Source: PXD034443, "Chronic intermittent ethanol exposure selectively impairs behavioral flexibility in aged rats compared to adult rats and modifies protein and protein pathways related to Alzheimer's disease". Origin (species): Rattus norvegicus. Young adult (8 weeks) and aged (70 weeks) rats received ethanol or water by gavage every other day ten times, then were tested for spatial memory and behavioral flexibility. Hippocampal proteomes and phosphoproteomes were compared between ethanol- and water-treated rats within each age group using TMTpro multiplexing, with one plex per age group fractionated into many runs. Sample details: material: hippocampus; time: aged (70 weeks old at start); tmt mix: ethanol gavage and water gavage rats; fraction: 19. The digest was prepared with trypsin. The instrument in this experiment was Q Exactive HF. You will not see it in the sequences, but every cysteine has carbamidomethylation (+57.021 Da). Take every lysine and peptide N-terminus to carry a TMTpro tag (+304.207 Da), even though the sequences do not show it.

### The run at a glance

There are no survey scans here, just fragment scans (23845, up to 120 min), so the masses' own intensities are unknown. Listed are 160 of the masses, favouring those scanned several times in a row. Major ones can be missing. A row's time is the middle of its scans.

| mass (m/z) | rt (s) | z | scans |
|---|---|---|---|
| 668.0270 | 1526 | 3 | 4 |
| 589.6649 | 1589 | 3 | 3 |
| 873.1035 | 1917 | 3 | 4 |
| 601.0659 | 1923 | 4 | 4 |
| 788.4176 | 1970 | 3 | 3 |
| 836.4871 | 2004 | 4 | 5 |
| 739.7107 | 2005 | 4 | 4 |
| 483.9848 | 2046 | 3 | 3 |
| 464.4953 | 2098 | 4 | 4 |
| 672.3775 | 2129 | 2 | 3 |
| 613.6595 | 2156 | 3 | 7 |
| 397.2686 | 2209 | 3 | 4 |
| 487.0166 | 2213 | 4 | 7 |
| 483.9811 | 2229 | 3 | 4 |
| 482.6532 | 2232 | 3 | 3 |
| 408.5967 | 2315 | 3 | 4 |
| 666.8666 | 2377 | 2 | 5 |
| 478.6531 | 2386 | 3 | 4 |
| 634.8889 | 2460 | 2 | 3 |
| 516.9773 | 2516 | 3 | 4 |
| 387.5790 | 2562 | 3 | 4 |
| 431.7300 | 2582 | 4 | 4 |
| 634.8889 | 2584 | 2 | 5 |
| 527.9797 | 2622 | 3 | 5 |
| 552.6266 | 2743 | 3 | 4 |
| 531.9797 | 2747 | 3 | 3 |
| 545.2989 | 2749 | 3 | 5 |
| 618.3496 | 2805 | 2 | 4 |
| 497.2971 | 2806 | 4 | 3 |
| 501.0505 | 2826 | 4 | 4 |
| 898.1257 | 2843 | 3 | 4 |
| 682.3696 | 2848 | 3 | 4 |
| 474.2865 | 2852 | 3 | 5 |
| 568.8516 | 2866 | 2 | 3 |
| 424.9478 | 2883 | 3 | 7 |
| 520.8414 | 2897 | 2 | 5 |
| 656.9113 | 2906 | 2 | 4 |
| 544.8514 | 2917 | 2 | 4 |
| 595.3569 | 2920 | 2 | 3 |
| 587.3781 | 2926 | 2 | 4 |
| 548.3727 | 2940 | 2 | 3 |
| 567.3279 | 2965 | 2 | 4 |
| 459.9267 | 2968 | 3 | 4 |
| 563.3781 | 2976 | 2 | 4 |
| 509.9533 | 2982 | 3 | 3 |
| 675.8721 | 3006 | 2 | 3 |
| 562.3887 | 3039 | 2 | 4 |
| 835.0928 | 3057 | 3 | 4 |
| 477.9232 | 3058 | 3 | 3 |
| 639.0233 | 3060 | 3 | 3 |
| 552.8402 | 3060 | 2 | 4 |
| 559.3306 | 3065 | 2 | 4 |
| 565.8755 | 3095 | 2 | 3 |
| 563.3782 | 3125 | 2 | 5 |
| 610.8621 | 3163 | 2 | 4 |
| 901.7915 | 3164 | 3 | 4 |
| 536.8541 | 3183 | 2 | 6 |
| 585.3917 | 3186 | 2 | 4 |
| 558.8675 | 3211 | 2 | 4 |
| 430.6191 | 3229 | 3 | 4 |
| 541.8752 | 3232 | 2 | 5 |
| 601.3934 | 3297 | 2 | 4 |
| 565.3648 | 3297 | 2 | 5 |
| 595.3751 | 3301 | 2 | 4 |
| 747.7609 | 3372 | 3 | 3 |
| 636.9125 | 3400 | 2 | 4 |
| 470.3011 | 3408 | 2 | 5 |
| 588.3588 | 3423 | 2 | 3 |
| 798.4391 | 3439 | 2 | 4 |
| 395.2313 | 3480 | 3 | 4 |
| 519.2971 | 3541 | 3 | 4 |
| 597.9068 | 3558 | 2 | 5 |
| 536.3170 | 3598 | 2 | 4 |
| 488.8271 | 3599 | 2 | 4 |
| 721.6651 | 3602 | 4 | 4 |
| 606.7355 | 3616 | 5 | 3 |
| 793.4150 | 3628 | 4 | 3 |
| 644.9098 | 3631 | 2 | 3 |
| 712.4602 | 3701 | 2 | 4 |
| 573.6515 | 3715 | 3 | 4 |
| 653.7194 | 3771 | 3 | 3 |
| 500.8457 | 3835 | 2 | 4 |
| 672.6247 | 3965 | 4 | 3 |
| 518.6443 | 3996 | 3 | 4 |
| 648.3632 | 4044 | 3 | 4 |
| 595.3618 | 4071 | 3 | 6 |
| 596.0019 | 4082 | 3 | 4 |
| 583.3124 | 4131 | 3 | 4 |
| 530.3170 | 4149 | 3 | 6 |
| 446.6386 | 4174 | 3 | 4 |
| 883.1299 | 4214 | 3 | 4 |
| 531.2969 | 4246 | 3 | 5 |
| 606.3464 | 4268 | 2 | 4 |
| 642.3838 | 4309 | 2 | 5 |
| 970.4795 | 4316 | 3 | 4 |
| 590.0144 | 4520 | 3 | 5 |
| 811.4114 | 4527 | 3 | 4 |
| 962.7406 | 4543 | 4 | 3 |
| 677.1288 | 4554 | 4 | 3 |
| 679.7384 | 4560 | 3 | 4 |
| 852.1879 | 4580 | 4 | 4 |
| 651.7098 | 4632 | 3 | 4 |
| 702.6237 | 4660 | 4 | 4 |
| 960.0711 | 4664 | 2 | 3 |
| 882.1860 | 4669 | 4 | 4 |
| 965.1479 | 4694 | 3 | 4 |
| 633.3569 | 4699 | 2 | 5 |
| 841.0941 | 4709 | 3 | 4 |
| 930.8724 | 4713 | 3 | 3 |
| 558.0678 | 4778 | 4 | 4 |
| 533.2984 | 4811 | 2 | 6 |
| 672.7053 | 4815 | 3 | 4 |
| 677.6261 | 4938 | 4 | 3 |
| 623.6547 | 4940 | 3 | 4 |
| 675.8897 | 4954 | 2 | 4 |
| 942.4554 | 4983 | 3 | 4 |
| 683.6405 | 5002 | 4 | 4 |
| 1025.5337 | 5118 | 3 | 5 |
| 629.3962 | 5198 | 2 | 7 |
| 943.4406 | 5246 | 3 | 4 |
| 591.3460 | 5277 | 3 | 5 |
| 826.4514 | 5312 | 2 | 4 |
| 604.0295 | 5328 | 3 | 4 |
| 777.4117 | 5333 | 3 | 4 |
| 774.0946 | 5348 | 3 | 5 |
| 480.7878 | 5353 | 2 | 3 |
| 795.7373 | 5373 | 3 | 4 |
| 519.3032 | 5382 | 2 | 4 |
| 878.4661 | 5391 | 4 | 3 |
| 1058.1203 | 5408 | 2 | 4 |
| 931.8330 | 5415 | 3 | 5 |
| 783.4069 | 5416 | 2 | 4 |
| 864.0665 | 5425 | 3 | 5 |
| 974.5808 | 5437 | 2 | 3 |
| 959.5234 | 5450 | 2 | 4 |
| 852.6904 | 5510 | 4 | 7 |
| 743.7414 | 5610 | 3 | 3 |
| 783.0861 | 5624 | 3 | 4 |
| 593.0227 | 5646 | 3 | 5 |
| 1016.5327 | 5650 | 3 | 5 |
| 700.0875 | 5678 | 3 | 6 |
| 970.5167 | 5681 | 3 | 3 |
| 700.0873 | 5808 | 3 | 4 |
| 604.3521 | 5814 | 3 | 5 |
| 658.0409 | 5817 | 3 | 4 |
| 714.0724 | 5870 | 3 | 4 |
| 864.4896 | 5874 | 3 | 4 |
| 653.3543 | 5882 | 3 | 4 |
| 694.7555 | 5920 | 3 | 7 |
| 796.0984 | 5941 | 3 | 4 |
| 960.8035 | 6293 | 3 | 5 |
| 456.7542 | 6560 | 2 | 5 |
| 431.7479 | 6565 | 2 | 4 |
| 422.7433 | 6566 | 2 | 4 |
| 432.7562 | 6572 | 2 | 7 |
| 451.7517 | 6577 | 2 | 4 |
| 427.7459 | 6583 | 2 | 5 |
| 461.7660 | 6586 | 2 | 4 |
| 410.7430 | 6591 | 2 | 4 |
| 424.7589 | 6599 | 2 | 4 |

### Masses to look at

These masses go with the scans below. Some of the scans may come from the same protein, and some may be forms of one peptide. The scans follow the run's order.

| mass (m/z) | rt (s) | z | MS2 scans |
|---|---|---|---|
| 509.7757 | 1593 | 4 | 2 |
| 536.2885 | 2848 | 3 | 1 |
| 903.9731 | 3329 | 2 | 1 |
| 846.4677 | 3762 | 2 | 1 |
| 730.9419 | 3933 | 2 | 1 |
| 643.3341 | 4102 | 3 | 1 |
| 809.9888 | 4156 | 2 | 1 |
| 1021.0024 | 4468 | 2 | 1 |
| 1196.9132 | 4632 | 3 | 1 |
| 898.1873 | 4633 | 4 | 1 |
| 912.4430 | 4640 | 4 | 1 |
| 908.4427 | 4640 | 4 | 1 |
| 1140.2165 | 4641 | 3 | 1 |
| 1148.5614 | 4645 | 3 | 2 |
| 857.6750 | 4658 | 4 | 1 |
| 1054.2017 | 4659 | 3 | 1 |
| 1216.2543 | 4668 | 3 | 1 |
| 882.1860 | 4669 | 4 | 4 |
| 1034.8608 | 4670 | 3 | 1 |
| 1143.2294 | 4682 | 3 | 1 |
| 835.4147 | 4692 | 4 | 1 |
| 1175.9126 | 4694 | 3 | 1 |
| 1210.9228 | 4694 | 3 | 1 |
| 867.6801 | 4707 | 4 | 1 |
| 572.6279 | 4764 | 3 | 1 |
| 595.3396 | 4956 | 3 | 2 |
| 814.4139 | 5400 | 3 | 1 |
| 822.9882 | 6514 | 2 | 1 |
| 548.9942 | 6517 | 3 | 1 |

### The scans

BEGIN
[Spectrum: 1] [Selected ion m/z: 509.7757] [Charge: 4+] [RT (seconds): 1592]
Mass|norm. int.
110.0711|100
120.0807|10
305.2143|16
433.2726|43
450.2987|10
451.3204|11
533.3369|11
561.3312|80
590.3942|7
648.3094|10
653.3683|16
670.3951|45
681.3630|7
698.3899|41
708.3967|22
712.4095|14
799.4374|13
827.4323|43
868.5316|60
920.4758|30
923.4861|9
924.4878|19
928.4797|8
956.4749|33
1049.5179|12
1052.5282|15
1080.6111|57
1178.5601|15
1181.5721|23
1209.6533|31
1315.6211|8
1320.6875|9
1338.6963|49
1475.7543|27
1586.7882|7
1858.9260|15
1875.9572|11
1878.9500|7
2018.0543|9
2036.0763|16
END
Ions assigned: H immonium = 110.07, F immonium = 120.08, cleaved tag = 305.21, b1 = 433.27, y1 = 451.32, a2 = 533.34, b2 = 561.33, y2-NH3 = 590.39, a3 = 670.40, b3-NH3 = 681.36, b3 = 698.39, a4 = 799.44, b4 = 827.43, y5 = 868.53, a5 = 928.48, b5 = 956.47, y7 = 1080.61, y8 = 1209.65, y9-H2O = 1320.69, y9 = 1338.70, y10 = 1475.75, y11-NH3 = 1586.79, prec = 2036.08
Peptide: QQHEEPDGGFRK
Confidence in the match: 0.99
Protein: Protein phosphatase 1 regulatory subunit (Ppp1r12c, A0A0G2K4R1)

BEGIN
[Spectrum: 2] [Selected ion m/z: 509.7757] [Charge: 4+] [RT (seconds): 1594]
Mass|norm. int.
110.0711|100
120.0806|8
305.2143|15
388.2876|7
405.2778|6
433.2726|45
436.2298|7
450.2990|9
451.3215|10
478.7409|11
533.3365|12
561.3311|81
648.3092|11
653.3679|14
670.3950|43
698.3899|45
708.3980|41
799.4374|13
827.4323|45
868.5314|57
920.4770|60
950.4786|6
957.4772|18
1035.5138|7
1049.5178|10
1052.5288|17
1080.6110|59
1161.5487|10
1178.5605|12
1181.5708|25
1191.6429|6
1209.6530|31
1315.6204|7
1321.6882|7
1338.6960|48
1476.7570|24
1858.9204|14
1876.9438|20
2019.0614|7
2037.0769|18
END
Same precursor as scan 1 and at about the same time. Recurring here: that scan's b2, b3, b4, y1, y5, y7, y8 and y9.
Ions assigned: H immonium = 110.07, F immonium = 120.08, cleaved tag = 305.21, a1 = 405.28, b1 = 433.27, y1 = 451.32, b5 2+ = 478.74, a2 = 533.34, b2 = 561.33, a3 = 670.40, b3 = 698.39, a4 = 799.44, b4 = 827.43, y5 = 868.53, b6-H2O = 1035.51, y7 = 1080.61, y8-H2O = 1191.64, y8 = 1209.65, y9 = 1338.70
Peptide: QQHEEPDGGFRK
Confidence in the match: 0.99
Protein: Protein phosphatase 1 regulatory subunit (Ppp1r12c, A0A0G2K4R1)

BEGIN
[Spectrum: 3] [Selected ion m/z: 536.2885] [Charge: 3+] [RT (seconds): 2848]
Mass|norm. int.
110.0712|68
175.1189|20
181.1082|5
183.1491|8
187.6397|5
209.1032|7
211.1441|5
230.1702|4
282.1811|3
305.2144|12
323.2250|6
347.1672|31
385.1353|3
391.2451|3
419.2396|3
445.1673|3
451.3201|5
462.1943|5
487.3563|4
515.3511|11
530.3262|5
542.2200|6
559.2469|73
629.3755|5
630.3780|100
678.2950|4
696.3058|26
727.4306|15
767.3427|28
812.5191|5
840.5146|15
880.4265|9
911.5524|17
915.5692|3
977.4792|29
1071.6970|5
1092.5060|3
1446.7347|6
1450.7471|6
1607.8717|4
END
Ions assigned: H immonium = 110.07, y1 = 175.12, internal AH-CO = 181.11, internal PL-CO = 183.15, internal AH = 209.10, internal PL = 211.14, internal PLA = 282.18, cleaved tag = 305.21, y3 = 347.17, internal PDGD = 385.14, internal PLAH = 419.24, y4-NH3 = 445.17, y4 = 462.19, a2 = 487.36, b2 = 515.35, y5-NH3 = 542.22, y5 = 559.25, b3 = 630.38, y6-H2O = 678.30, y6 = 696.31, b4 = 727.43, y7 = 767.34, a5 = 812.52, b5 = 840.51, y8 = 880.43, b6 = 911.55, y9 = 977.48, y10 = 1092.51
Peptide: PLDPLAHPDGDR
Confidence in the match: 0.99
Protein: Family with sequence similarity 185, member A (Fam185a, A0A8I6A565)

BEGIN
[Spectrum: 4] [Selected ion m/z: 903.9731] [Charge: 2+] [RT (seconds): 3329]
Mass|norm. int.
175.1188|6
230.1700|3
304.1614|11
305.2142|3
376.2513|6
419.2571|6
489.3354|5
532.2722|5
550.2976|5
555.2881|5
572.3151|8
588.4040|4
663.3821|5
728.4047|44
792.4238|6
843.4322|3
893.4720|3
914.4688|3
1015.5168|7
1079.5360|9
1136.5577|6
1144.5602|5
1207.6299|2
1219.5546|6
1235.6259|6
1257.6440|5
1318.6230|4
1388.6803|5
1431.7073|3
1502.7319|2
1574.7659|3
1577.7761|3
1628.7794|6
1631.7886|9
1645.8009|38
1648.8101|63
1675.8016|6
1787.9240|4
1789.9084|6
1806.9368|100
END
Ions assigned: y1 = 175.12, cleaved tag = 305.21, b1 = 419.26, b2 = 550.30, y5-NH3 = 555.29, y5 = 572.32, b3 = 663.38, y7 = 728.40, b4 = 792.42, y8 = 843.43, b5 = 893.47, y9 = 914.47, y10 = 1015.52, b7 = 1079.54, b8 = 1136.56, y11 = 1144.56, a9 = 1207.63, b9 = 1235.63, y12 = 1257.64, y13 = 1388.68, prec = 1806.94
Peptide: NMLETADGVPVNSR
Confidence in the match: 0.99
Protein: Disco-interacting protein 2 homolog A (Dip2a, F1LZ43)

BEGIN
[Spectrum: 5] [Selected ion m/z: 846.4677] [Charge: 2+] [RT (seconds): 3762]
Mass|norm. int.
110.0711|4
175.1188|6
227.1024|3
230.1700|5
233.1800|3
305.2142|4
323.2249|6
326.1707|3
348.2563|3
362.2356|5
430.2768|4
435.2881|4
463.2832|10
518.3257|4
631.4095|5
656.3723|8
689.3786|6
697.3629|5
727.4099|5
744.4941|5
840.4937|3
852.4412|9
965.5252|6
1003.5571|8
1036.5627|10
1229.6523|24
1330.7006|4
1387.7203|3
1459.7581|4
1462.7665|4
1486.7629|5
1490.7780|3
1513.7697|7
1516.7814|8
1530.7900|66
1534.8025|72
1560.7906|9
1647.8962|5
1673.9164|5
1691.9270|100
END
Ions assigned: y1 = 175.12, cleaved tag = 305.21, internal PEV = 326.17, b1 = 362.24, y4 = 430.28, a2 = 435.29, b2 = 463.28, y6 = 656.37, b4 = 689.38, y7 = 727.41, y8 = 840.49, b5 = 852.44, b6 = 965.53, y9 = 1003.56, b7 = 1036.56, y11 = 1229.65, y12 = 1330.70, prec = 1691.93
Peptide: GTPEYLAPEVVGR
Confidence in the match: 0.99
Protein: CaM kinase-like vesicle-associated protein (Camkv, Q63092)

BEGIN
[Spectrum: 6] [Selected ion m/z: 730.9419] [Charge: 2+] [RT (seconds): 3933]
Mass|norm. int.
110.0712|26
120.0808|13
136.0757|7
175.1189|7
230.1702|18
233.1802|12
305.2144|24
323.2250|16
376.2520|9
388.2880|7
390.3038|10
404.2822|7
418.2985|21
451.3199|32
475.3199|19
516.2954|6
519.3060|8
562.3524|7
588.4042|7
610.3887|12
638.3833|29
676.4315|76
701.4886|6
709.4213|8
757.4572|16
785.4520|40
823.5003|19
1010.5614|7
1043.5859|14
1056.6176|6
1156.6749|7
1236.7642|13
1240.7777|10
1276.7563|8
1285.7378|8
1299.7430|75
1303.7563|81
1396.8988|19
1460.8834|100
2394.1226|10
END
Ions assigned: F immonium = 120.08, Y immonium = 136.08, cleaved tag = 305.21, a1 = 390.30, b1 = 418.30, y1 = 451.32, b2 = 475.32, y2-NH3 = 562.35, a3 = 610.39, b3 = 638.38, y3 = 676.43, a4 = 757.46, b4 = 785.45, y4 = 823.50, b6 = 1010.56, y6 = 1043.59, prec = 1460.88
Peptide: LGYFPQK
Confidence in the match: 0.98
Protein: Cannabinoid receptor 1 (Cnr1, P20272)

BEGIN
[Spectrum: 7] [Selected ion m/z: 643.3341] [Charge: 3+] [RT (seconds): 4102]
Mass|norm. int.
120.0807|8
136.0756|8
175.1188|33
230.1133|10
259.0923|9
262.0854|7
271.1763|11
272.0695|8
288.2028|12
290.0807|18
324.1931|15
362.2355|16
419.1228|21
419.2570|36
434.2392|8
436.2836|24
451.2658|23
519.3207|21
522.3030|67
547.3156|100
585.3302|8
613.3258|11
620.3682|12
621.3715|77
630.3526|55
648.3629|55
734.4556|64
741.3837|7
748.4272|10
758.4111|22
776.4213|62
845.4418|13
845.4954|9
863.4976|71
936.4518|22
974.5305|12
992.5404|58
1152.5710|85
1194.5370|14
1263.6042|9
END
Ions assigned: Y immonium = 136.08, y1 = 175.12, internal QT = 230.11, internal EE = 259.09, internal CE-CO = 262.09, y2-NH3 = 271.18, internal CE-H2O = 272.07, y2 = 288.20, internal CE = 290.08, b1 = 362.24, internal CEE = 419.12, b2 = 419.26, y3-NH3 = 434.24, y3 = 451.27, a3 = 519.32, y4 = 522.30, b3 = 547.32, a4 = 620.37, y5 = 621.37, b4-H2O = 630.35, b4 = 648.36, y6 = 734.46, a5 = 748.43, b5-H2O = 758.41, b5 = 776.42, y7-H2O = 845.50, y7 = 863.50, b6 = 936.45, y8-H2O = 974.53, y8 = 992.54, y9 = 1152.57, b8 = 1194.54, y10-NH3 = 1263.60
Peptide: GGQTQCEELVAYLR
Confidence in the match: 0.99
Protein: Integrin subunit alpha V (Itgav, F1LZX9)

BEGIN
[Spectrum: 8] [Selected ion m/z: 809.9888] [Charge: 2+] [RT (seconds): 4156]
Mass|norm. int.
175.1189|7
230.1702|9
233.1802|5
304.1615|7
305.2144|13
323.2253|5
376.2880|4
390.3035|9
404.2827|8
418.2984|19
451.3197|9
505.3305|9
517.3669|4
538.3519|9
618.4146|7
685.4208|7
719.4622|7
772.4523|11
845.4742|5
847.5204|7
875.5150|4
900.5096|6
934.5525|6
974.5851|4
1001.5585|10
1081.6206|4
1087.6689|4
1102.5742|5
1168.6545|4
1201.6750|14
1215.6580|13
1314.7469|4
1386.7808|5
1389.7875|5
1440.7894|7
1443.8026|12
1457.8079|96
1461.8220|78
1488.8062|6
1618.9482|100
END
Ions assigned: cleaved tag = 305.21, a1 = 390.30, b1 = 418.30, y1 = 451.32, b2 = 505.33, y2 = 538.35, b3 = 618.41, y3 = 685.42, b4 = 719.46, y4 = 772.45, b5 = 847.52, y5 = 900.51, b6 = 934.55, y6 = 1001.56, b7 = 1081.62, b8 = 1168.65, y8 = 1201.68
Peptide: ISLTQSFSK
Confidence in the match: 0.99
Protein: Disco-interacting protein 2 homolog A (Dip2a, F1LZ43)
Probable second peptide in the scan: VLQETVLVEER/2 at m/z 809.97, with y1 = 175.12, y2 = 304.16, b2 = 517.37, y7 = 845.47, b5 = 875.52, b6 = 974.59, b7 = 1087.67, y9 = 1102.57, y10 = 1215.66

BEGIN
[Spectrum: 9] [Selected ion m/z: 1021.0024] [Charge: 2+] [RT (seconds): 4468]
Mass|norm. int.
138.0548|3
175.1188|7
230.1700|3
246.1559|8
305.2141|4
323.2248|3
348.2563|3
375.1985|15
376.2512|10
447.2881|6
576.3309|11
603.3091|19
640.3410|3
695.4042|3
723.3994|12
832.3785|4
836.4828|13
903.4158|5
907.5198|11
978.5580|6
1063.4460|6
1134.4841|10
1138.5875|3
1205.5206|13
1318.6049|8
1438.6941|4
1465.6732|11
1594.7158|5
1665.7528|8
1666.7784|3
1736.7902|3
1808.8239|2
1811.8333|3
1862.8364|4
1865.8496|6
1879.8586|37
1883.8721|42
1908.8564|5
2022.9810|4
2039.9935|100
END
Ions assigned: y1 = 175.12, y2 = 246.16, cleaved tag = 305.21, a1 = 348.26, y3 = 375.20, b1 = 376.25, b2 = 447.29, b3 = 576.33, y5 = 603.31, a4 = 695.40, b4 = 723.40, y8 = 832.38, b5 = 836.48, y9 = 903.42, b6 = 907.52, b7 = 978.56, y10 = 1063.45, y11 = 1134.48, b8 = 1138.59, y12 = 1205.52, y13 = 1318.60, b12 = 1438.69, y14 = 1465.67, y15 = 1594.72, y16 = 1665.75
Peptide: AAEFLAACAGGDLDEAR
Confidence in the match: 0.99
Protein: Protein phosphatase 1 regulatory subunit (Ppp1r12c, A0A0G2K4R1)

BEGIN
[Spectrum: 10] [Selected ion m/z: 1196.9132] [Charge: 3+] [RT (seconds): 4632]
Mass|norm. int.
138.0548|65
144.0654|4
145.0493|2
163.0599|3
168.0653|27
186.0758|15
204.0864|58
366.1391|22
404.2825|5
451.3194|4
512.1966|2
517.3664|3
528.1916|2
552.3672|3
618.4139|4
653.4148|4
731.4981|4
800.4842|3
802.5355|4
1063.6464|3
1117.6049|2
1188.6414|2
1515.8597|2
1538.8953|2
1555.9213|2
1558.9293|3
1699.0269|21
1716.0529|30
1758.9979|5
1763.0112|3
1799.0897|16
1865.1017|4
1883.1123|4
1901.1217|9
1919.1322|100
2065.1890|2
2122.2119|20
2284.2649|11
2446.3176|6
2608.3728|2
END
Ions assigned: ox HexNAc fragment = 138.05, ox HexNAc fragment = 144.07, ox HexNAc-2H2O = 168.07, ox HexNAc-H2O = 186.08, ox HexNAc = 204.09, ox HexHexNAc = 366.14, b1 = 404.28, y1 = 451.32, b2 = 517.37, ox Hex2HexNAc = 528.19, y2 = 552.37, b3 = 618.41, y3 = 653.41, b4 = 731.50, y4 = 800.48, b5 = 802.54, b7 = 1063.65, Y0 = 1716.05, Y1 = 1919.13, Y2 = 2122.21, Y3 = 2284.26, Y4 = 2446.32, Y5 = 2608.37
Peptide: VLTLANFTTK plus an N-glycan near 1873 Da; its composition is open
Confidence in the match: 0.90
Protein: Thy-1 membrane glycoprotein (Thy1, P01830)

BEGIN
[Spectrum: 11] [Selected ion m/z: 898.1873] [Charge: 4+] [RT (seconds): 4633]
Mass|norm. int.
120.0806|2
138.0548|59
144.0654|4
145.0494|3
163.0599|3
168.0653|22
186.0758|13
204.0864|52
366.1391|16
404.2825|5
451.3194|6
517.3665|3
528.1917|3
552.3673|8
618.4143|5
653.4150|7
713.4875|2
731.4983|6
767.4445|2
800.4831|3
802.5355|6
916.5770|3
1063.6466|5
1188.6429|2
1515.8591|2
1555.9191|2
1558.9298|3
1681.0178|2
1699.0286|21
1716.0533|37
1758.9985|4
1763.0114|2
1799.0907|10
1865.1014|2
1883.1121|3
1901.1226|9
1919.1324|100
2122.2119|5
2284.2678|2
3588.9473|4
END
Ions assigned: F immonium = 120.08, ox HexNAc fragment = 138.05, ox HexNAc fragment = 144.07, ox HexNAc-2H2O = 168.07, ox HexNAc-H2O = 186.08, ox HexNAc = 204.09, ox HexHexNAc = 366.14, b1 = 404.28, y1 = 451.32, b2 = 517.37, ox Hex2HexNAc = 528.19, y2 = 552.37, b3 = 618.41, y3 = 653.42, b4-H2O = 713.49, b4 = 731.50, y4 = 800.48, b5 = 802.54, b6 = 916.58, b7 = 1063.65, Y0 = 1716.05, Y1 = 1919.13, Y2 = 2122.21, Y3 = 2284.27
Peptide: VLTLANFTTK carrying about 1874 Da of N-glycan of unsettled composition
Confidence in the match: 0.90
Protein: Thy-1 membrane glycoprotein (Thy1, P01830)

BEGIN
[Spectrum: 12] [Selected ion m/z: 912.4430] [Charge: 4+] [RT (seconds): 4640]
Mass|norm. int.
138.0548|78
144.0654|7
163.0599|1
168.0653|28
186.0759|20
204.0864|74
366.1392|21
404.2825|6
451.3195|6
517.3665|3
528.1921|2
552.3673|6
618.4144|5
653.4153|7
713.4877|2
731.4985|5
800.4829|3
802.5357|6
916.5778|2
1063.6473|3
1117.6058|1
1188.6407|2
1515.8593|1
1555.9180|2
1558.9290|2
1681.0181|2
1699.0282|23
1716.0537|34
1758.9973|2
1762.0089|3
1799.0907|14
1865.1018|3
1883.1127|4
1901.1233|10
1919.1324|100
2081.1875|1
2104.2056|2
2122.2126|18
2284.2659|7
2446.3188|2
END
Ions assigned: ox HexNAc fragment = 138.05, ox HexNAc fragment = 144.07, ox HexNAc-2H2O = 168.07, ox HexNAc-H2O = 186.08, ox HexNAc = 204.09, ox HexHexNAc = 366.14, b1 = 404.28, y1 = 451.32, b2 = 517.37, ox Hex2HexNAc = 528.19, y2 = 552.37, b3 = 618.41, y3 = 653.42, b4-H2O = 713.49, b4 = 731.50, y4 = 800.48, b5 = 802.54, b6 = 916.58, b7 = 1063.65, Y0 = 1716.05, Y1 = 1919.13, Y2 = 2122.21, Y3 = 2284.27, Y4 = 2446.32
Peptide: VLTLANFTTK, glycosylated (about 1931 Da of glycan, composition uncertain)
Confidence in the match: 0.90
Protein: Thy-1 membrane glycoprotein (Thy1, P01830)

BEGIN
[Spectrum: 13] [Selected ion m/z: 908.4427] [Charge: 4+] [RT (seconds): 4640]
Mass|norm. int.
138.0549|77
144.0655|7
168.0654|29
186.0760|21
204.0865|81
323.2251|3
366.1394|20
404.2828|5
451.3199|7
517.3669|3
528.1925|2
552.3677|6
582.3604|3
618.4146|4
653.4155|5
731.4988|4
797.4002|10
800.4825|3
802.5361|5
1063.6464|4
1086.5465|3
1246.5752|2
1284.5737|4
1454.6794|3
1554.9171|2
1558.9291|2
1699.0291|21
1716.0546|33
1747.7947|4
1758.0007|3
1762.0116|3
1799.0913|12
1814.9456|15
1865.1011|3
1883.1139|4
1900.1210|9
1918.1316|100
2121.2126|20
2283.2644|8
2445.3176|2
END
Ions assigned: nothing assigned
Peptide: unknown

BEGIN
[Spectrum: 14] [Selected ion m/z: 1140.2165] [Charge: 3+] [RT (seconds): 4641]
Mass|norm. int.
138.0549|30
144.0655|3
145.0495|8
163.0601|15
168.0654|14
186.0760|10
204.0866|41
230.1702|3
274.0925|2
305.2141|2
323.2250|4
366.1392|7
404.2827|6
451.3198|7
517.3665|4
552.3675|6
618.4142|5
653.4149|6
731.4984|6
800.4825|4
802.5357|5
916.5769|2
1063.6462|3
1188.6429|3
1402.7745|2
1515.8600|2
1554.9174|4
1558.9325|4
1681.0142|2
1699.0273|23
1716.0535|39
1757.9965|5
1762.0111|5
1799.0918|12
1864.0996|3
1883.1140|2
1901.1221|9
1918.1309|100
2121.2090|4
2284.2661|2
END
Ions assigned: ox HexNAc fragment = 138.05, ox HexNAc fragment = 144.07, ox HexNAc-2H2O = 168.07, ox HexNAc-H2O = 186.08, ox HexNAc = 204.09, cleaved tag = 305.21, ox HexHexNAc = 366.14, b1 = 404.28, y1 = 451.32, b2 = 517.37, y2 = 552.37, b3 = 618.41, y3 = 653.41, b4 = 731.50, y4 = 800.48, b5 = 802.54, b6 = 916.58, b7 = 1063.65, Y0 = 1716.05, Y3 = 2284.27
Peptide: VLTLAN[Glycan:HexNAc2Hex8]FTTK
Confidence in the match: 0.90
Protein: Thy-1 membrane glycoprotein (Thy1, P01830)

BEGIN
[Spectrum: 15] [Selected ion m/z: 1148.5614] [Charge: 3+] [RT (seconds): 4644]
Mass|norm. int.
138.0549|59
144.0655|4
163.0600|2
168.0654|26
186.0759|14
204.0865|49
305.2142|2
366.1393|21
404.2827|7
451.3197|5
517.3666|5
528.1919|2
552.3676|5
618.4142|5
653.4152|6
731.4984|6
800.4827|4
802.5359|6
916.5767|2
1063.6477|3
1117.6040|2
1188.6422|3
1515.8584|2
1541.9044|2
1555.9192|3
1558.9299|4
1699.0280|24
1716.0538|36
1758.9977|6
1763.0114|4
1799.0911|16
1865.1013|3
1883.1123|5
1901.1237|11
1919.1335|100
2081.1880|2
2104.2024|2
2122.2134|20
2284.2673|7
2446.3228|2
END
Ions assigned: ox HexNAc fragment = 138.05, ox HexNAc fragment = 144.07, ox HexNAc-2H2O = 168.07, ox HexNAc-H2O = 186.08, ox HexNAc = 204.09, cleaved tag = 305.21, ox HexHexNAc = 366.14, b1 = 404.28, y1 = 451.32, b2 = 517.37, ox Hex2HexNAc = 528.19, y2 = 552.37, b3 = 618.41, y3 = 653.42, b4 = 731.50, y4 = 800.48, b5 = 802.54, b6 = 916.58, b7 = 1063.65, Y0 = 1716.05, Y1 = 1919.13, Y2 = 2122.21, Y3 = 2284.27, Y4 = 2446.32
Peptide: VLTLANFTTK carrying about 1728 Da of N-glycan of unsettled composition
Confidence in the match: 0.90
Protein: Thy-1 membrane glycoprotein (Thy1, P01830)

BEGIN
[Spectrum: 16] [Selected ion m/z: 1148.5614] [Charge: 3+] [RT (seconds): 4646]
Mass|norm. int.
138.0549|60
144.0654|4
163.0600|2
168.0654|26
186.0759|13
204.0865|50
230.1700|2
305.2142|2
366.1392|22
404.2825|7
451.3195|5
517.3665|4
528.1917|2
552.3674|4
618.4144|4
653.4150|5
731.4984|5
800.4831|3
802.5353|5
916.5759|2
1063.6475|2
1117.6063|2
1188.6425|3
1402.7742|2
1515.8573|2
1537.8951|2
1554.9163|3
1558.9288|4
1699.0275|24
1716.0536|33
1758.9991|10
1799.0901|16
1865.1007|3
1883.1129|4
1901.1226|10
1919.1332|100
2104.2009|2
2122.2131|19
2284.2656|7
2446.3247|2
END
Ions assigned: ox HexNAc fragment = 138.05, ox HexNAc fragment = 144.07, ox HexNAc-2H2O = 168.07, ox HexNAc-H2O = 186.08, ox HexNAc = 204.09, cleaved tag = 305.21, ox HexHexNAc = 366.14, b1 = 404.28, y1 = 451.32, b2 = 517.37, ox Hex2HexNAc = 528.19, y2 = 552.37, b3 = 618.41, y3 = 653.42, b4 = 731.50, y4 = 800.48, b5 = 802.54, b6 = 916.58, b7 = 1063.65, Y0 = 1716.05, Y1 = 1919.13, Y2 = 2122.21, Y3 = 2284.27, Y4 = 2446.32
Peptide: VLTLAN[Glycan:HexNAc3Hex6Fuc1]FTTK
Confidence in the match: 0.90
Protein: Thy-1 membrane glycoprotein (Thy1, P01830)

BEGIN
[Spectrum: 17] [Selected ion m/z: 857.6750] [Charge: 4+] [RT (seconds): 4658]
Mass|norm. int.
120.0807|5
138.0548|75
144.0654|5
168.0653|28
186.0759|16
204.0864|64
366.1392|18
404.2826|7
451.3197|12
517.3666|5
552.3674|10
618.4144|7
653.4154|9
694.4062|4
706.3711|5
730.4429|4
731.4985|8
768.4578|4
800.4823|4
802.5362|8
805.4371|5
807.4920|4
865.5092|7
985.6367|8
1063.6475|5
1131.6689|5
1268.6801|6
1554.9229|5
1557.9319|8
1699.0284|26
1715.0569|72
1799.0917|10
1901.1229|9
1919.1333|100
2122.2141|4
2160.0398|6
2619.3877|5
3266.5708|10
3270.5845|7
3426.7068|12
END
Ions assigned: F immonium = 120.08, ox HexNAc fragment = 138.05, ox HexNAc fragment = 144.07, ox HexNAc-2H2O = 168.07, ox HexNAc-H2O = 186.08, ox HexNAc = 204.09, ox HexHexNAc = 366.14, b1 = 404.28, y1 = 451.32, b2 = 517.37, y2 = 552.37, b3 = 618.41, y3 = 653.42, b4 = 731.50, y4 = 800.48, b5 = 802.54, b7 = 1063.65, Y1 = 1919.13, Y2 = 2122.21
Peptide: VLTLANFTTK with an N-glycan of about 1712 Da, composition not settled
Confidence in the match: 0.90
Protein: Thy-1 membrane glycoprotein (Thy1, P01830)

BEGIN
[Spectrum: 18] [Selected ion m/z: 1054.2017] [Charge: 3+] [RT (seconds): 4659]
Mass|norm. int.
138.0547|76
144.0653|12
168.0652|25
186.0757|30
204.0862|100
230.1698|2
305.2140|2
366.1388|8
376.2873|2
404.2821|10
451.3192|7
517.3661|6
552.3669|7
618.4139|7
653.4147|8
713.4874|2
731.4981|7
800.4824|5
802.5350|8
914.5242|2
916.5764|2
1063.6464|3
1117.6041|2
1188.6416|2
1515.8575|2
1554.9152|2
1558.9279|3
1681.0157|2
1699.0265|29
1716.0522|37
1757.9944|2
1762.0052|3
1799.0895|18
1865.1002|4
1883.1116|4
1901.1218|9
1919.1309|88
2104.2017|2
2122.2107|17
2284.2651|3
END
Ions assigned: ox HexNAc fragment = 138.05, ox HexNAc fragment = 144.07, ox HexNAc-2H2O = 168.07, ox HexNAc-H2O = 186.08, ox HexNAc = 204.09, cleaved tag = 305.21, ox HexHexNAc = 366.14, a1 = 376.29, b1 = 404.28, y1 = 451.32, b2 = 517.37, y2 = 552.37, b3 = 618.41, y3 = 653.41, b4-H2O = 713.49, b4 = 731.50, y4 = 800.48, b5 = 802.54, y5 = 914.52, b6 = 916.58, b7 = 1063.65, Y0 = 1716.05, Y1 = 1919.13, Y2 = 2122.21, Y3 = 2284.27
Peptide: VLTLANFTTK, glycosylated (about 1445 Da of glycan, composition uncertain)
Confidence in the match: 0.90
Protein: Thy-1 membrane glycoprotein (Thy1, P01830)

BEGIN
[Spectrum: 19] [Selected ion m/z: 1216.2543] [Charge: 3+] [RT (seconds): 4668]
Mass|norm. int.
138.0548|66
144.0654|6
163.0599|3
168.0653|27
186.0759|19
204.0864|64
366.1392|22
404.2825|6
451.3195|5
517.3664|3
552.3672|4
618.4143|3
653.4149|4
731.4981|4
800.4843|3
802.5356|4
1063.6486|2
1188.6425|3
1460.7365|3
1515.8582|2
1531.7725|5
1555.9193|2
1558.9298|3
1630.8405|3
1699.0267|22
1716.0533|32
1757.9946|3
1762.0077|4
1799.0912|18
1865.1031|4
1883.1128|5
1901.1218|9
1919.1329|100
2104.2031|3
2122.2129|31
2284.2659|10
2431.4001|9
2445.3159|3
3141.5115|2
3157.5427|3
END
Ions assigned: ox HexNAc fragment = 138.05, ox HexNAc fragment = 144.07, ox HexNAc-2H2O = 168.07, ox HexNAc-H2O = 186.08, ox HexNAc = 204.09, ox HexHexNAc = 366.14, b1 = 404.28, y1 = 451.32, b2 = 517.37, y2 = 552.37, b3 = 618.41, y3 = 653.41, b4 = 731.50, y4 = 800.48, b5 = 802.54, b7 = 1063.65, Y0 = 1716.05, Y1 = 1919.13, Y2 = 2122.21, Y3 = 2284.27
Peptide: VLTLAN[Glycan:HexNAc4Hex6Fuc1]FTTK
Confidence in the match: 0.90
Protein: Thy-1 membrane glycoprotein (Thy1, P01830)

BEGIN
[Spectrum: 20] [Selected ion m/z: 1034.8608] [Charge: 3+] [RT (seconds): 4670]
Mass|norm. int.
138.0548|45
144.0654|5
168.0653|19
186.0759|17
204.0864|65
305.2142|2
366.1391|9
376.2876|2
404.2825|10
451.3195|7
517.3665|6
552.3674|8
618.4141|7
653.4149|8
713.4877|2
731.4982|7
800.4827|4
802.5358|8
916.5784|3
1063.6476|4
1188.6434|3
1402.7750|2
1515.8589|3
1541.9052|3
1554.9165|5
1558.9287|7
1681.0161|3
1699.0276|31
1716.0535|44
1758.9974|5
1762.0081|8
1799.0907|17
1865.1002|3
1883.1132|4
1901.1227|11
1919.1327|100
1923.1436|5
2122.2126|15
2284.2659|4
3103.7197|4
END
Ions assigned: ox HexNAc fragment = 138.05, ox HexNAc fragment = 144.07, ox HexNAc-2H2O = 168.07, ox HexNAc-H2O = 186.08, ox HexNAc = 204.09, cleaved tag = 305.21, ox HexHexNAc = 366.14, a1 = 376.29, b1 = 404.28, y1 = 451.32, b2 = 517.37, y2 = 552.37, b3 = 618.41, y3 = 653.41, b4-H2O = 713.49, b4 = 731.50, y4 = 800.48, b5 = 802.54, b6 = 916.58, b7 = 1063.65, Y0 = 1716.05, Y1 = 1919.13, Y2 = 2122.21, Y3 = 2284.27
Peptide: VLTLANFTTK with an N-glycan of about 1387 Da, composition not settled
Confidence in the match: 0.90
Protein: Thy-1 membrane glycoprotein (Thy1, P01830)

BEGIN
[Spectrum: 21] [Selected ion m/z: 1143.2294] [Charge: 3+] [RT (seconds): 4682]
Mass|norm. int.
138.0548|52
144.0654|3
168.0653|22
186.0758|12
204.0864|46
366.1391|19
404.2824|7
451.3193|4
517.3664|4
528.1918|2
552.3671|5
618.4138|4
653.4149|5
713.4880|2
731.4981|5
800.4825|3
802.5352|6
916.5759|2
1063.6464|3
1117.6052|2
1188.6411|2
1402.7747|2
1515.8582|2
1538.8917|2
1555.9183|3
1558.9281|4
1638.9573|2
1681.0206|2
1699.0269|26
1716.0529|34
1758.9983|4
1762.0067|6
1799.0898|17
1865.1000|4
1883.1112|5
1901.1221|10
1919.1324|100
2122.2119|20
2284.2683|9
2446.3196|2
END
Ions assigned: ox HexNAc fragment = 138.05, ox HexNAc fragment = 144.07, ox HexNAc-2H2O = 168.07, ox HexNAc-H2O = 186.08, ox HexNAc = 204.09, ox HexHexNAc = 366.14, b1 = 404.28, y1 = 451.32, b2 = 517.37, ox Hex2HexNAc = 528.19, y2 = 552.37, b3 = 618.41, y3 = 653.41, b4-H2O = 713.49, b4 = 731.50, y4 = 800.48, b5 = 802.54, b6 = 916.58, b7 = 1063.65, Y0 = 1716.05, Y1 = 1919.13, Y2 = 2122.21, Y3 = 2284.27, Y4 = 2446.32
Peptide: VLTLANFTTK carrying about 1712 Da of N-glycan of unsettled composition
Confidence in the match: 0.90
Protein: Thy-1 membrane glycoprotein (Thy1, P01830)

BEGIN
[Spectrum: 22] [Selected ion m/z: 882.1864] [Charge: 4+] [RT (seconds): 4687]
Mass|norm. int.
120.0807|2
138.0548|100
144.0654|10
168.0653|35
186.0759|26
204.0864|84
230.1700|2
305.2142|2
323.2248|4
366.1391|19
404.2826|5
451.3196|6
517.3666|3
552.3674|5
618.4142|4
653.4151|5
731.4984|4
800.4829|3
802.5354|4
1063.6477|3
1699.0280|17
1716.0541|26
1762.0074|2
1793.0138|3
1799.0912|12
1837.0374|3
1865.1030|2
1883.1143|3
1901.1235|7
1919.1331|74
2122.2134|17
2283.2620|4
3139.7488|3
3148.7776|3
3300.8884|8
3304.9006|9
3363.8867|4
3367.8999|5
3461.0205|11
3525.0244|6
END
Ions assigned: F immonium = 120.08, ox HexNAc fragment = 138.05, ox HexNAc fragment = 144.07, ox HexNAc-2H2O = 168.07, ox HexNAc-H2O = 186.08, ox HexNAc = 204.09, cleaved tag = 305.21, ox HexHexNAc = 366.14, b1 = 404.28, y1 = 451.32, b2 = 517.37, y2 = 552.37, b3 = 618.41, y3 = 653.42, b4 = 731.50, y4 = 800.48, b5 = 802.54, b7 = 1063.65, Y0 = 1716.05, Y1 = 1919.13, Y2 = 2122.21
Peptide: VLTLANFTTK carrying about 1810 Da of N-glycan of unsettled composition
Confidence in the match: 0.90
Protein: Thy-1 membrane glycoprotein (Thy1, P01830)

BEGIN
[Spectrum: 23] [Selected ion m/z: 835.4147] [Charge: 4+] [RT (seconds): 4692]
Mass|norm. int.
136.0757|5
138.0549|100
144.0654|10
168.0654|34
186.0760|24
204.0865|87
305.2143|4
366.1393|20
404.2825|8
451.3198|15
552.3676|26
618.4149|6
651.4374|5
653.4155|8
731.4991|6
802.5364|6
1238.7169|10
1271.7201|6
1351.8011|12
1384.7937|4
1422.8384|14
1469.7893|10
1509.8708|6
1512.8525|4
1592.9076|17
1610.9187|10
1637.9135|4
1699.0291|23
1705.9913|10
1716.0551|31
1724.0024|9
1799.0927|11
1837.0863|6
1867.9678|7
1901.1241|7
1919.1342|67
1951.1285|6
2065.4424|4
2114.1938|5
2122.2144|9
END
Ions assigned: ox HexNAc fragment = 138.05, ox HexNAc fragment = 144.07, ox HexNAc-2H2O = 168.07, ox HexNAc-H2O = 186.08, ox HexNAc = 204.09, cleaved tag = 305.21, ox HexHexNAc = 366.14, b1 = 404.28, y1 = 451.32, y2 = 552.37, b3 = 618.41, y3 = 653.42, b4 = 731.50, b5 = 802.54, Y0 = 1716.06, Y1 = 1919.13, Y2 = 2122.21
Peptide: VLTLAN[Glycan:HexNAc4Hex5]FTTK
Confidence in the match: 0.90
Protein: Thy-1 membrane glycoprotein (Thy1, P01830)

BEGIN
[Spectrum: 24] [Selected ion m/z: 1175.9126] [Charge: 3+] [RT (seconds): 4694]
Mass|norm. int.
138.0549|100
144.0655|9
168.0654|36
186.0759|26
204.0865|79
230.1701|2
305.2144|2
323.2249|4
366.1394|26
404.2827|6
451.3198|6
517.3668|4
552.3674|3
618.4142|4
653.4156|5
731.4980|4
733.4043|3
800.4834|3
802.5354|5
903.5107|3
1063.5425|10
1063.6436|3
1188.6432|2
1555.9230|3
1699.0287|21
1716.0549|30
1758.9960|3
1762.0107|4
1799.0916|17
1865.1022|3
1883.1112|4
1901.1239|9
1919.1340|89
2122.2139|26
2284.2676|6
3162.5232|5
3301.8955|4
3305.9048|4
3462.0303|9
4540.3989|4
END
Ions assigned: ox HexNAc fragment = 138.05, ox HexNAc fragment = 144.07, ox HexNAc-2H2O = 168.07, ox HexNAc-H2O = 186.08, ox HexNAc = 204.09, cleaved tag = 305.21, ox HexHexNAc = 366.14, b1 = 404.28, y1 = 451.32, b2 = 517.37, y2 = 552.37, b3 = 618.41, y3 = 653.42, b4 = 731.50, y4 = 800.48, b5 = 802.54, b7 = 1063.64, Y0 = 1716.05, Y1 = 1919.13, Y2 = 2122.21, Y3 = 2284.27
Peptide: VLTLANFTTK with an N-glycan of about 1810 Da, composition not settled
Confidence in the match: 0.90
Protein: Thy-1 membrane glycoprotein (Thy1, P01830)

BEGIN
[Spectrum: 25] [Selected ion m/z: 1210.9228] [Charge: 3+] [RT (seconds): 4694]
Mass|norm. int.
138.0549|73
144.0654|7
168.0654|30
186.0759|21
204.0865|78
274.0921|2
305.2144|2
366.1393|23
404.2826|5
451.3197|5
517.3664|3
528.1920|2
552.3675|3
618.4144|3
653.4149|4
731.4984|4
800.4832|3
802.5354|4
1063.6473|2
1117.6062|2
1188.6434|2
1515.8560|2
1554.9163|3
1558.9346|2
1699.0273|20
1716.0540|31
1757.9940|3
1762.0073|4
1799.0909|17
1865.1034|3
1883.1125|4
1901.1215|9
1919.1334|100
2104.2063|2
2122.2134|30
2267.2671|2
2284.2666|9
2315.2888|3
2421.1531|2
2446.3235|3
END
Ions assigned: ox HexNAc fragment = 138.05, ox HexNAc fragment = 144.07, ox HexNAc-2H2O = 168.07, ox HexNAc-H2O = 186.08, ox HexNAc = 204.09, cleaved tag = 305.21, ox HexHexNAc = 366.14, b1 = 404.28, y1 = 451.32, b2 = 517.37, ox Hex2HexNAc = 528.19, y2 = 552.37, b3 = 618.41, y3 = 653.41, b4 = 731.50, y4 = 800.48, b5 = 802.54, b7 = 1063.65, Y0 = 1716.05, Y1 = 1919.13, Y2 = 2122.21, Y3 = 2284.27, Y4 = 2446.32
Peptide: VLTLANFTTK with an N-glycan of about 1915 Da, composition not settled
Confidence in the match: 0.90
Protein: Thy-1 membrane glycoprotein (Thy1, P01830)

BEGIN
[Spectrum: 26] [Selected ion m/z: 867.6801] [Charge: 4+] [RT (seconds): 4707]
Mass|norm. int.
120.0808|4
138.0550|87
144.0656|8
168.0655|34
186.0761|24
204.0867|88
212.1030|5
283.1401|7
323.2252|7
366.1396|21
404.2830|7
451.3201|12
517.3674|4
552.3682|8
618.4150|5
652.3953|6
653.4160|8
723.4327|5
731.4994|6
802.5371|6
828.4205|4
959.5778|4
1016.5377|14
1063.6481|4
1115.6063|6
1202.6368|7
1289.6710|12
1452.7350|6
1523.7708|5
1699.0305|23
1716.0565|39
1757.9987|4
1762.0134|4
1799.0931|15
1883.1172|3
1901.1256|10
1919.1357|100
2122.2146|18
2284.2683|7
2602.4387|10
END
Ions assigned: F immonium = 120.08, ox HexNAc fragment = 138.06, ox HexNAc fragment = 144.07, ox HexNAc-2H2O = 168.07, ox HexNAc-H2O = 186.08, ox HexNAc = 204.09, ox HexHexNAc = 366.14, b1 = 404.28, y1 = 451.32, b2 = 517.37, y2 = 552.37, b3 = 618.42, y3 = 653.42, b4 = 731.50, b5 = 802.54, b7 = 1063.65, Y0 = 1716.06, Y1 = 1919.14, Y2 = 2122.21, Y3 = 2284.27
Peptide: VLTLANFTTK carrying about 1752 Da of N-glycan of unsettled composition
Confidence in the match: 0.90
Protein: Thy-1 membrane glycoprotein (Thy1, P01830)

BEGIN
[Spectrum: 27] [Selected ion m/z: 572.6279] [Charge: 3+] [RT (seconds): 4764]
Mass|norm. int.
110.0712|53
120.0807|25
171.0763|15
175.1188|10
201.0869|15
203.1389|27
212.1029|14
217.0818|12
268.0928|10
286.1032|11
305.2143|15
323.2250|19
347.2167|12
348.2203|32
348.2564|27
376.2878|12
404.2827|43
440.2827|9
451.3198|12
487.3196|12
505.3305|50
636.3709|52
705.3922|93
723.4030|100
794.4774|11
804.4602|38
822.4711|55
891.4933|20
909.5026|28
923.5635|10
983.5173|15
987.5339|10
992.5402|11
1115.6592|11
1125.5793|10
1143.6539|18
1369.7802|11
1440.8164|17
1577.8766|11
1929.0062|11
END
Ions assigned: internal AE = 201.09, y2 = 203.14, internal TD = 217.08, cleaved tag = 305.21, a1 = 376.29, b1 = 404.28, b2-H2O = 487.32, b2 = 505.33, b3 = 636.37, b4-H2O = 705.39, b4 = 723.40, a5 = 794.48, b5-H2O = 804.46, b5 = 822.47, b6-H2O = 891.49, b6 = 909.50, b7-H2O = 992.54, b8 = 1125.58
Peptide: VTMSVSTDTSAEAL
Confidence in the match: 0.99
Protein: Cannabinoid receptor 1 (Cnr1, P20272)

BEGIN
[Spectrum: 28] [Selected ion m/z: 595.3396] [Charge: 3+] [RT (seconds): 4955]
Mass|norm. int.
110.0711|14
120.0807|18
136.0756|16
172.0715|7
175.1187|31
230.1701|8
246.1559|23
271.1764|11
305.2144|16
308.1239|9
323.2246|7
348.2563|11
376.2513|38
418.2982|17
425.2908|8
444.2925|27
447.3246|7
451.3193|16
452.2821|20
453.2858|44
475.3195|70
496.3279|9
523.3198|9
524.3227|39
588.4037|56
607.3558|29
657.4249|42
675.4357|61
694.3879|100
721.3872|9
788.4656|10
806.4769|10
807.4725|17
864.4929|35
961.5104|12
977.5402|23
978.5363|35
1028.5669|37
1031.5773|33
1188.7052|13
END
Ions assigned: Y immonium = 136.08, internal NG = 172.07, y1 = 175.12, y2-NH3 = 271.18, cleaved tag = 305.21, internal SYG = 308.12, a1 = 348.26, b1 = 376.25, y4 = 444.29, a2 = 447.32, b2 = 475.32, b3 = 588.40, y5 = 607.36, b4-H2O = 657.42, b4 = 675.44, y6 = 694.39, b5-H2O = 788.47, b5 = 806.48, y7 = 807.47, y8 = 864.49, y9-NH3 = 961.51, b7 = 977.54, y9 = 978.54
Peptide: AVLSMNGLSYGVIR
Confidence in the match: 0.99
Protein: Disco-interacting protein 2 homolog A (Dip2a, F1LZ43)

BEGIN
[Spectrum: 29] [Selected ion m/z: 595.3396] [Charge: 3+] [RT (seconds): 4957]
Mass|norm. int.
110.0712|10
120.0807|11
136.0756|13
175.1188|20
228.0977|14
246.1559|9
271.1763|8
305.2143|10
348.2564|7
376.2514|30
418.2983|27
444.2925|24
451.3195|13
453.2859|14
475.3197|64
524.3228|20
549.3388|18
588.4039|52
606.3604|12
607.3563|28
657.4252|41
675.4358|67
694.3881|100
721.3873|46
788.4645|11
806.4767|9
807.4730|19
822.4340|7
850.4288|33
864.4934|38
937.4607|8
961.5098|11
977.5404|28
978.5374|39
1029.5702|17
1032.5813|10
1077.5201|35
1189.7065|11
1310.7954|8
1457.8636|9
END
Same precursor as scan 28 and at about the same time. The peaks in common include that scan's b7, y1, y4, y5, y6, y7, y8 and y9.
Ions assigned: Y immonium = 136.08, y1 = 175.12, y2-NH3 = 271.18, cleaved tag = 305.21, a1 = 348.26, b1 = 376.25, y4 = 444.29, b2 = 475.32, b3 = 588.40, y5 = 607.36, b4-H2O = 657.43, b4 = 675.44, y6 = 694.39, b5-H2O = 788.46, b5 = 806.48, y7 = 807.47, y8 = 864.49, y9-NH3 = 961.51, b7 = 977.54, y9 = 978.54
Peptide: AVLSMNGLSYGVIR
Confidence in the match: 0.99
Protein: Disco-interacting protein 2 homolog A (Dip2a, F1LZ43)

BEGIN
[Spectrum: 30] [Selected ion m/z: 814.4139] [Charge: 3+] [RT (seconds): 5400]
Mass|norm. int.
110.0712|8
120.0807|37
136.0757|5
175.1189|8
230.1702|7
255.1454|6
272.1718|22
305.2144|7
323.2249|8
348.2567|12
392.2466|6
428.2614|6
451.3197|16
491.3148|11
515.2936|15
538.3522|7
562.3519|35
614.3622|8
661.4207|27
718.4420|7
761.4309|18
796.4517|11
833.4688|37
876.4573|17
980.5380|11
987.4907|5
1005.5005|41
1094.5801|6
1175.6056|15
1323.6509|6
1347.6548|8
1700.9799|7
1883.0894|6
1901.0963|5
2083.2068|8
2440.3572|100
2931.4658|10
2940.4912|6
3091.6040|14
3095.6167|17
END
Ions assigned: F immonium = 120.08, y1 = 175.12, y2-NH3 = 255.15, y2 = 272.17, cleaved tag = 305.21, b1 = 392.25, y4 = 428.26, b2 = 491.31, y5 = 515.29, b3 = 562.35, y6 = 614.36, b4 = 661.42, b5 = 718.44, y7 = 761.43, b6 = 833.47, y8 = 876.46, b7 = 980.54, y9-H2O = 987.49, y9 = 1005.50, b8 = 1094.58, y11 = 1175.61, b11 = 1323.65, y13 = 1347.65
Peptide: SVAVGDFNGDGIEDFVSGVPR
Confidence in the match: 0.99
Protein: Integrin subunit alpha V (Itgav, F1LZX9)

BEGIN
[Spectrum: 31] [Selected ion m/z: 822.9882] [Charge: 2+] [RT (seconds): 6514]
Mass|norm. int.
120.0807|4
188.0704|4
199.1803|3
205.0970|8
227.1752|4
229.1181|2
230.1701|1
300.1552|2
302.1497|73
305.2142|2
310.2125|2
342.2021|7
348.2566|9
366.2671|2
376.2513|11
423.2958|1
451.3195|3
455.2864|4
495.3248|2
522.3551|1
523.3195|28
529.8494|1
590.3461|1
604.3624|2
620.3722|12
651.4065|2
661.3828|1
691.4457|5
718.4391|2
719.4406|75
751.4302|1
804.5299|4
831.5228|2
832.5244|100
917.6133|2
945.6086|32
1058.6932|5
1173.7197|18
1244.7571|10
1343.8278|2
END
Ions assigned: F immonium = 120.08, internal LL-CO = 199.18, y1 = 205.10, internal LL = 227.18, internal LD = 229.12, internal LDA = 300.16, y2 = 302.15, cleaved tag = 305.21, internal PVL = 310.21, internal LLD = 342.20, a1 = 348.26, b1 = 376.25, internal PVLL = 423.30, internal LLLD = 455.29, a2 = 495.32, b2 = 523.32, b3 = 620.37, internal PVLLLD = 651.41, a4 = 691.45, b4 = 719.44, a5 = 804.53, b5 = 832.52, a6 = 917.61, b6 = 945.61, b7 = 1058.69, b8 = 1173.72, b9 = 1244.76, b10 = 1343.83
Peptide: AFPVLLLDAVPW
Confidence in the match: 0.99
Protein: Phosphatidylinositol glycan anchor biosynthesis, class T (Pigt, A0A8I6GIH3)

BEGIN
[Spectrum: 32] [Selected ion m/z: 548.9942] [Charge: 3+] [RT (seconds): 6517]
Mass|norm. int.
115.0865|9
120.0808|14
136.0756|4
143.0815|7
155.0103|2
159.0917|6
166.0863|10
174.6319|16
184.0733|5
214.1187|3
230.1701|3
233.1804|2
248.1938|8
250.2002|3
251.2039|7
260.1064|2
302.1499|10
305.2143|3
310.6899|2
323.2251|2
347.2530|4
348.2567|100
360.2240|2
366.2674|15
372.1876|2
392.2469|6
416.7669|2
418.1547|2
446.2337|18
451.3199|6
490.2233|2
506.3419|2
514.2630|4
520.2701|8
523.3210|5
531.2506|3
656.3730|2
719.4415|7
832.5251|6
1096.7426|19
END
Same neutral mass as scan 31, in a different charge state and at about the same time. Recurring here: that scan's b2, b4, b5 and y2.
Ions assigned: F immonium = 120.08, W immonium = 159.09, y2 = 302.15, cleaved tag = 305.21, a1 = 348.26, b2 = 523.32, b4 = 719.44, b5 = 832.53
Peptide: AFPVLLLDAVPW
Confidence in the match: 0.70
Other possibilities: something unlisted (prob. 0.30)
Protein: Phosphatidylinositol glycan anchor biosynthesis, class T (Pigt, A0A8I6GIH3), if the peptide is right

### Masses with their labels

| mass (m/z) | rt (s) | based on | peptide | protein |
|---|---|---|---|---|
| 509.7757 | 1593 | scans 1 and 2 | QQHEEPDGGFRK | Ppp1r12c |
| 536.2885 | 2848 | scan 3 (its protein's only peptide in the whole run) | PLDPLAHPDGDR | Fam185a (rests on one peptide) |
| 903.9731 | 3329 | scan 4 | NMLETADGVPVNSR | Dip2a |
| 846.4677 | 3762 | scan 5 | GTPEYLAPEVVGR | Camkv |
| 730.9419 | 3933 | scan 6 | LGYFPQK | Cnr1 |
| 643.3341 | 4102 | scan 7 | GGQTQCEELVAYLR | Itgav |
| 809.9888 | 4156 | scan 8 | ISLTQSFSK | Dip2a |
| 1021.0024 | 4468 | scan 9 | AAEFLAACAGGDLDEAR | Ppp1r12c |
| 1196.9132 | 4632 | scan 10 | VLTLANFTTK carrying about 1873 Da of N-glycan of unsettled composition | Thy1 |
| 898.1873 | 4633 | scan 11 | VLTLANFTTK carrying about 1874 Da of N-glycan of unsettled composition | Thy1 |
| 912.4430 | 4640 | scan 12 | VLTLANFTTK with an N-glycan of about 1931 Da, composition not settled | Thy1 |
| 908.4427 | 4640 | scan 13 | unlabelled | - |
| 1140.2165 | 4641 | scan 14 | VLTLAN[Glycan:HexNAc2Hex8]FTTK | Thy1 |
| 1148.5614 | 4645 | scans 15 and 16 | VLTLANFTTK carrying about 1728 Da of N-glycan of unsettled composition | Thy1 |
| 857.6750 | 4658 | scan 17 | VLTLANFTTK carrying about 1712 Da of N-glycan of unsettled composition | Thy1 |
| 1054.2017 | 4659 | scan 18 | VLTLANFTTK carrying about 1445 Da of N-glycan of unsettled composition | Thy1 |
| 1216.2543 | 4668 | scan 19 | VLTLAN[Glycan:HexNAc4Hex6Fuc1]FTTK | Thy1 |
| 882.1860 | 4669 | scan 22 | VLTLANFTTK with an N-glycan of about 1810 Da, composition not settled | Thy1 |
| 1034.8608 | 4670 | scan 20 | VLTLANFTTK, glycosylated (about 1387 Da of glycan, composition uncertain) | Thy1 |
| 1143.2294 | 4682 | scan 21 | VLTLANFTTK with an N-glycan of about 1712 Da, composition not settled | Thy1 |
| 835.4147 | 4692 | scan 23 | VLTLAN[Glycan:HexNAc4Hex5]FTTK | Thy1 |
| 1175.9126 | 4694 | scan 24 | VLTLANFTTK carrying about 1810 Da of N-glycan of unsettled composition | Thy1 |
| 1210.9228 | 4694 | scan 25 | VLTLANFTTK carrying about 1915 Da of N-glycan of unsettled composition | Thy1 |
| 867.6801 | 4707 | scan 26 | VLTLANFTTK with an N-glycan of about 1752 Da, composition not settled | Thy1 |
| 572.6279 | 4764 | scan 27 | VTMSVSTDTSAEAL | Cnr1 |
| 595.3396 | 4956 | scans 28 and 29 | AVLSMNGLSYGVIR | Dip2a |
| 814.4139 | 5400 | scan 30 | SVAVGDFNGDGIEDFVSGVPR | Itgav |
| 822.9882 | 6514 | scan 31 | AFPVLLLDAVPW | Pigt |
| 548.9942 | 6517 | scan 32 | AFPVLLLDAVPW (uncertain) | Pigt, if the peptide is right |

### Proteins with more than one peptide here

- Scans 1, 2 and 9: 2 peptides of Protein phosphatase 1 regulatory subunit (Ppp1r12c, A0A0G2K4R1). These scans cover residues 54-70 and 676-687 of its 784 residues.
- Scans 4, 8, 28 and 29: 3 peptides of Disco-interacting protein 2 homolog A (Dip2a, F1LZ43). These scans cover residues 245-258, 681-694 and 1278-1286 of its 1571 residues.
- Scans 6 and 27: 2 peptides of Cannabinoid receptor 1 (Cnr1, P20272). These scans cover residues 41-47 and 460-473 of its 473 residues.
- Scans 7 and 30: 2 peptides of Integrin subunit alpha V (Itgav, F1LZX9). These scans cover residues 255-275 and 560-573 of its 1043 residues.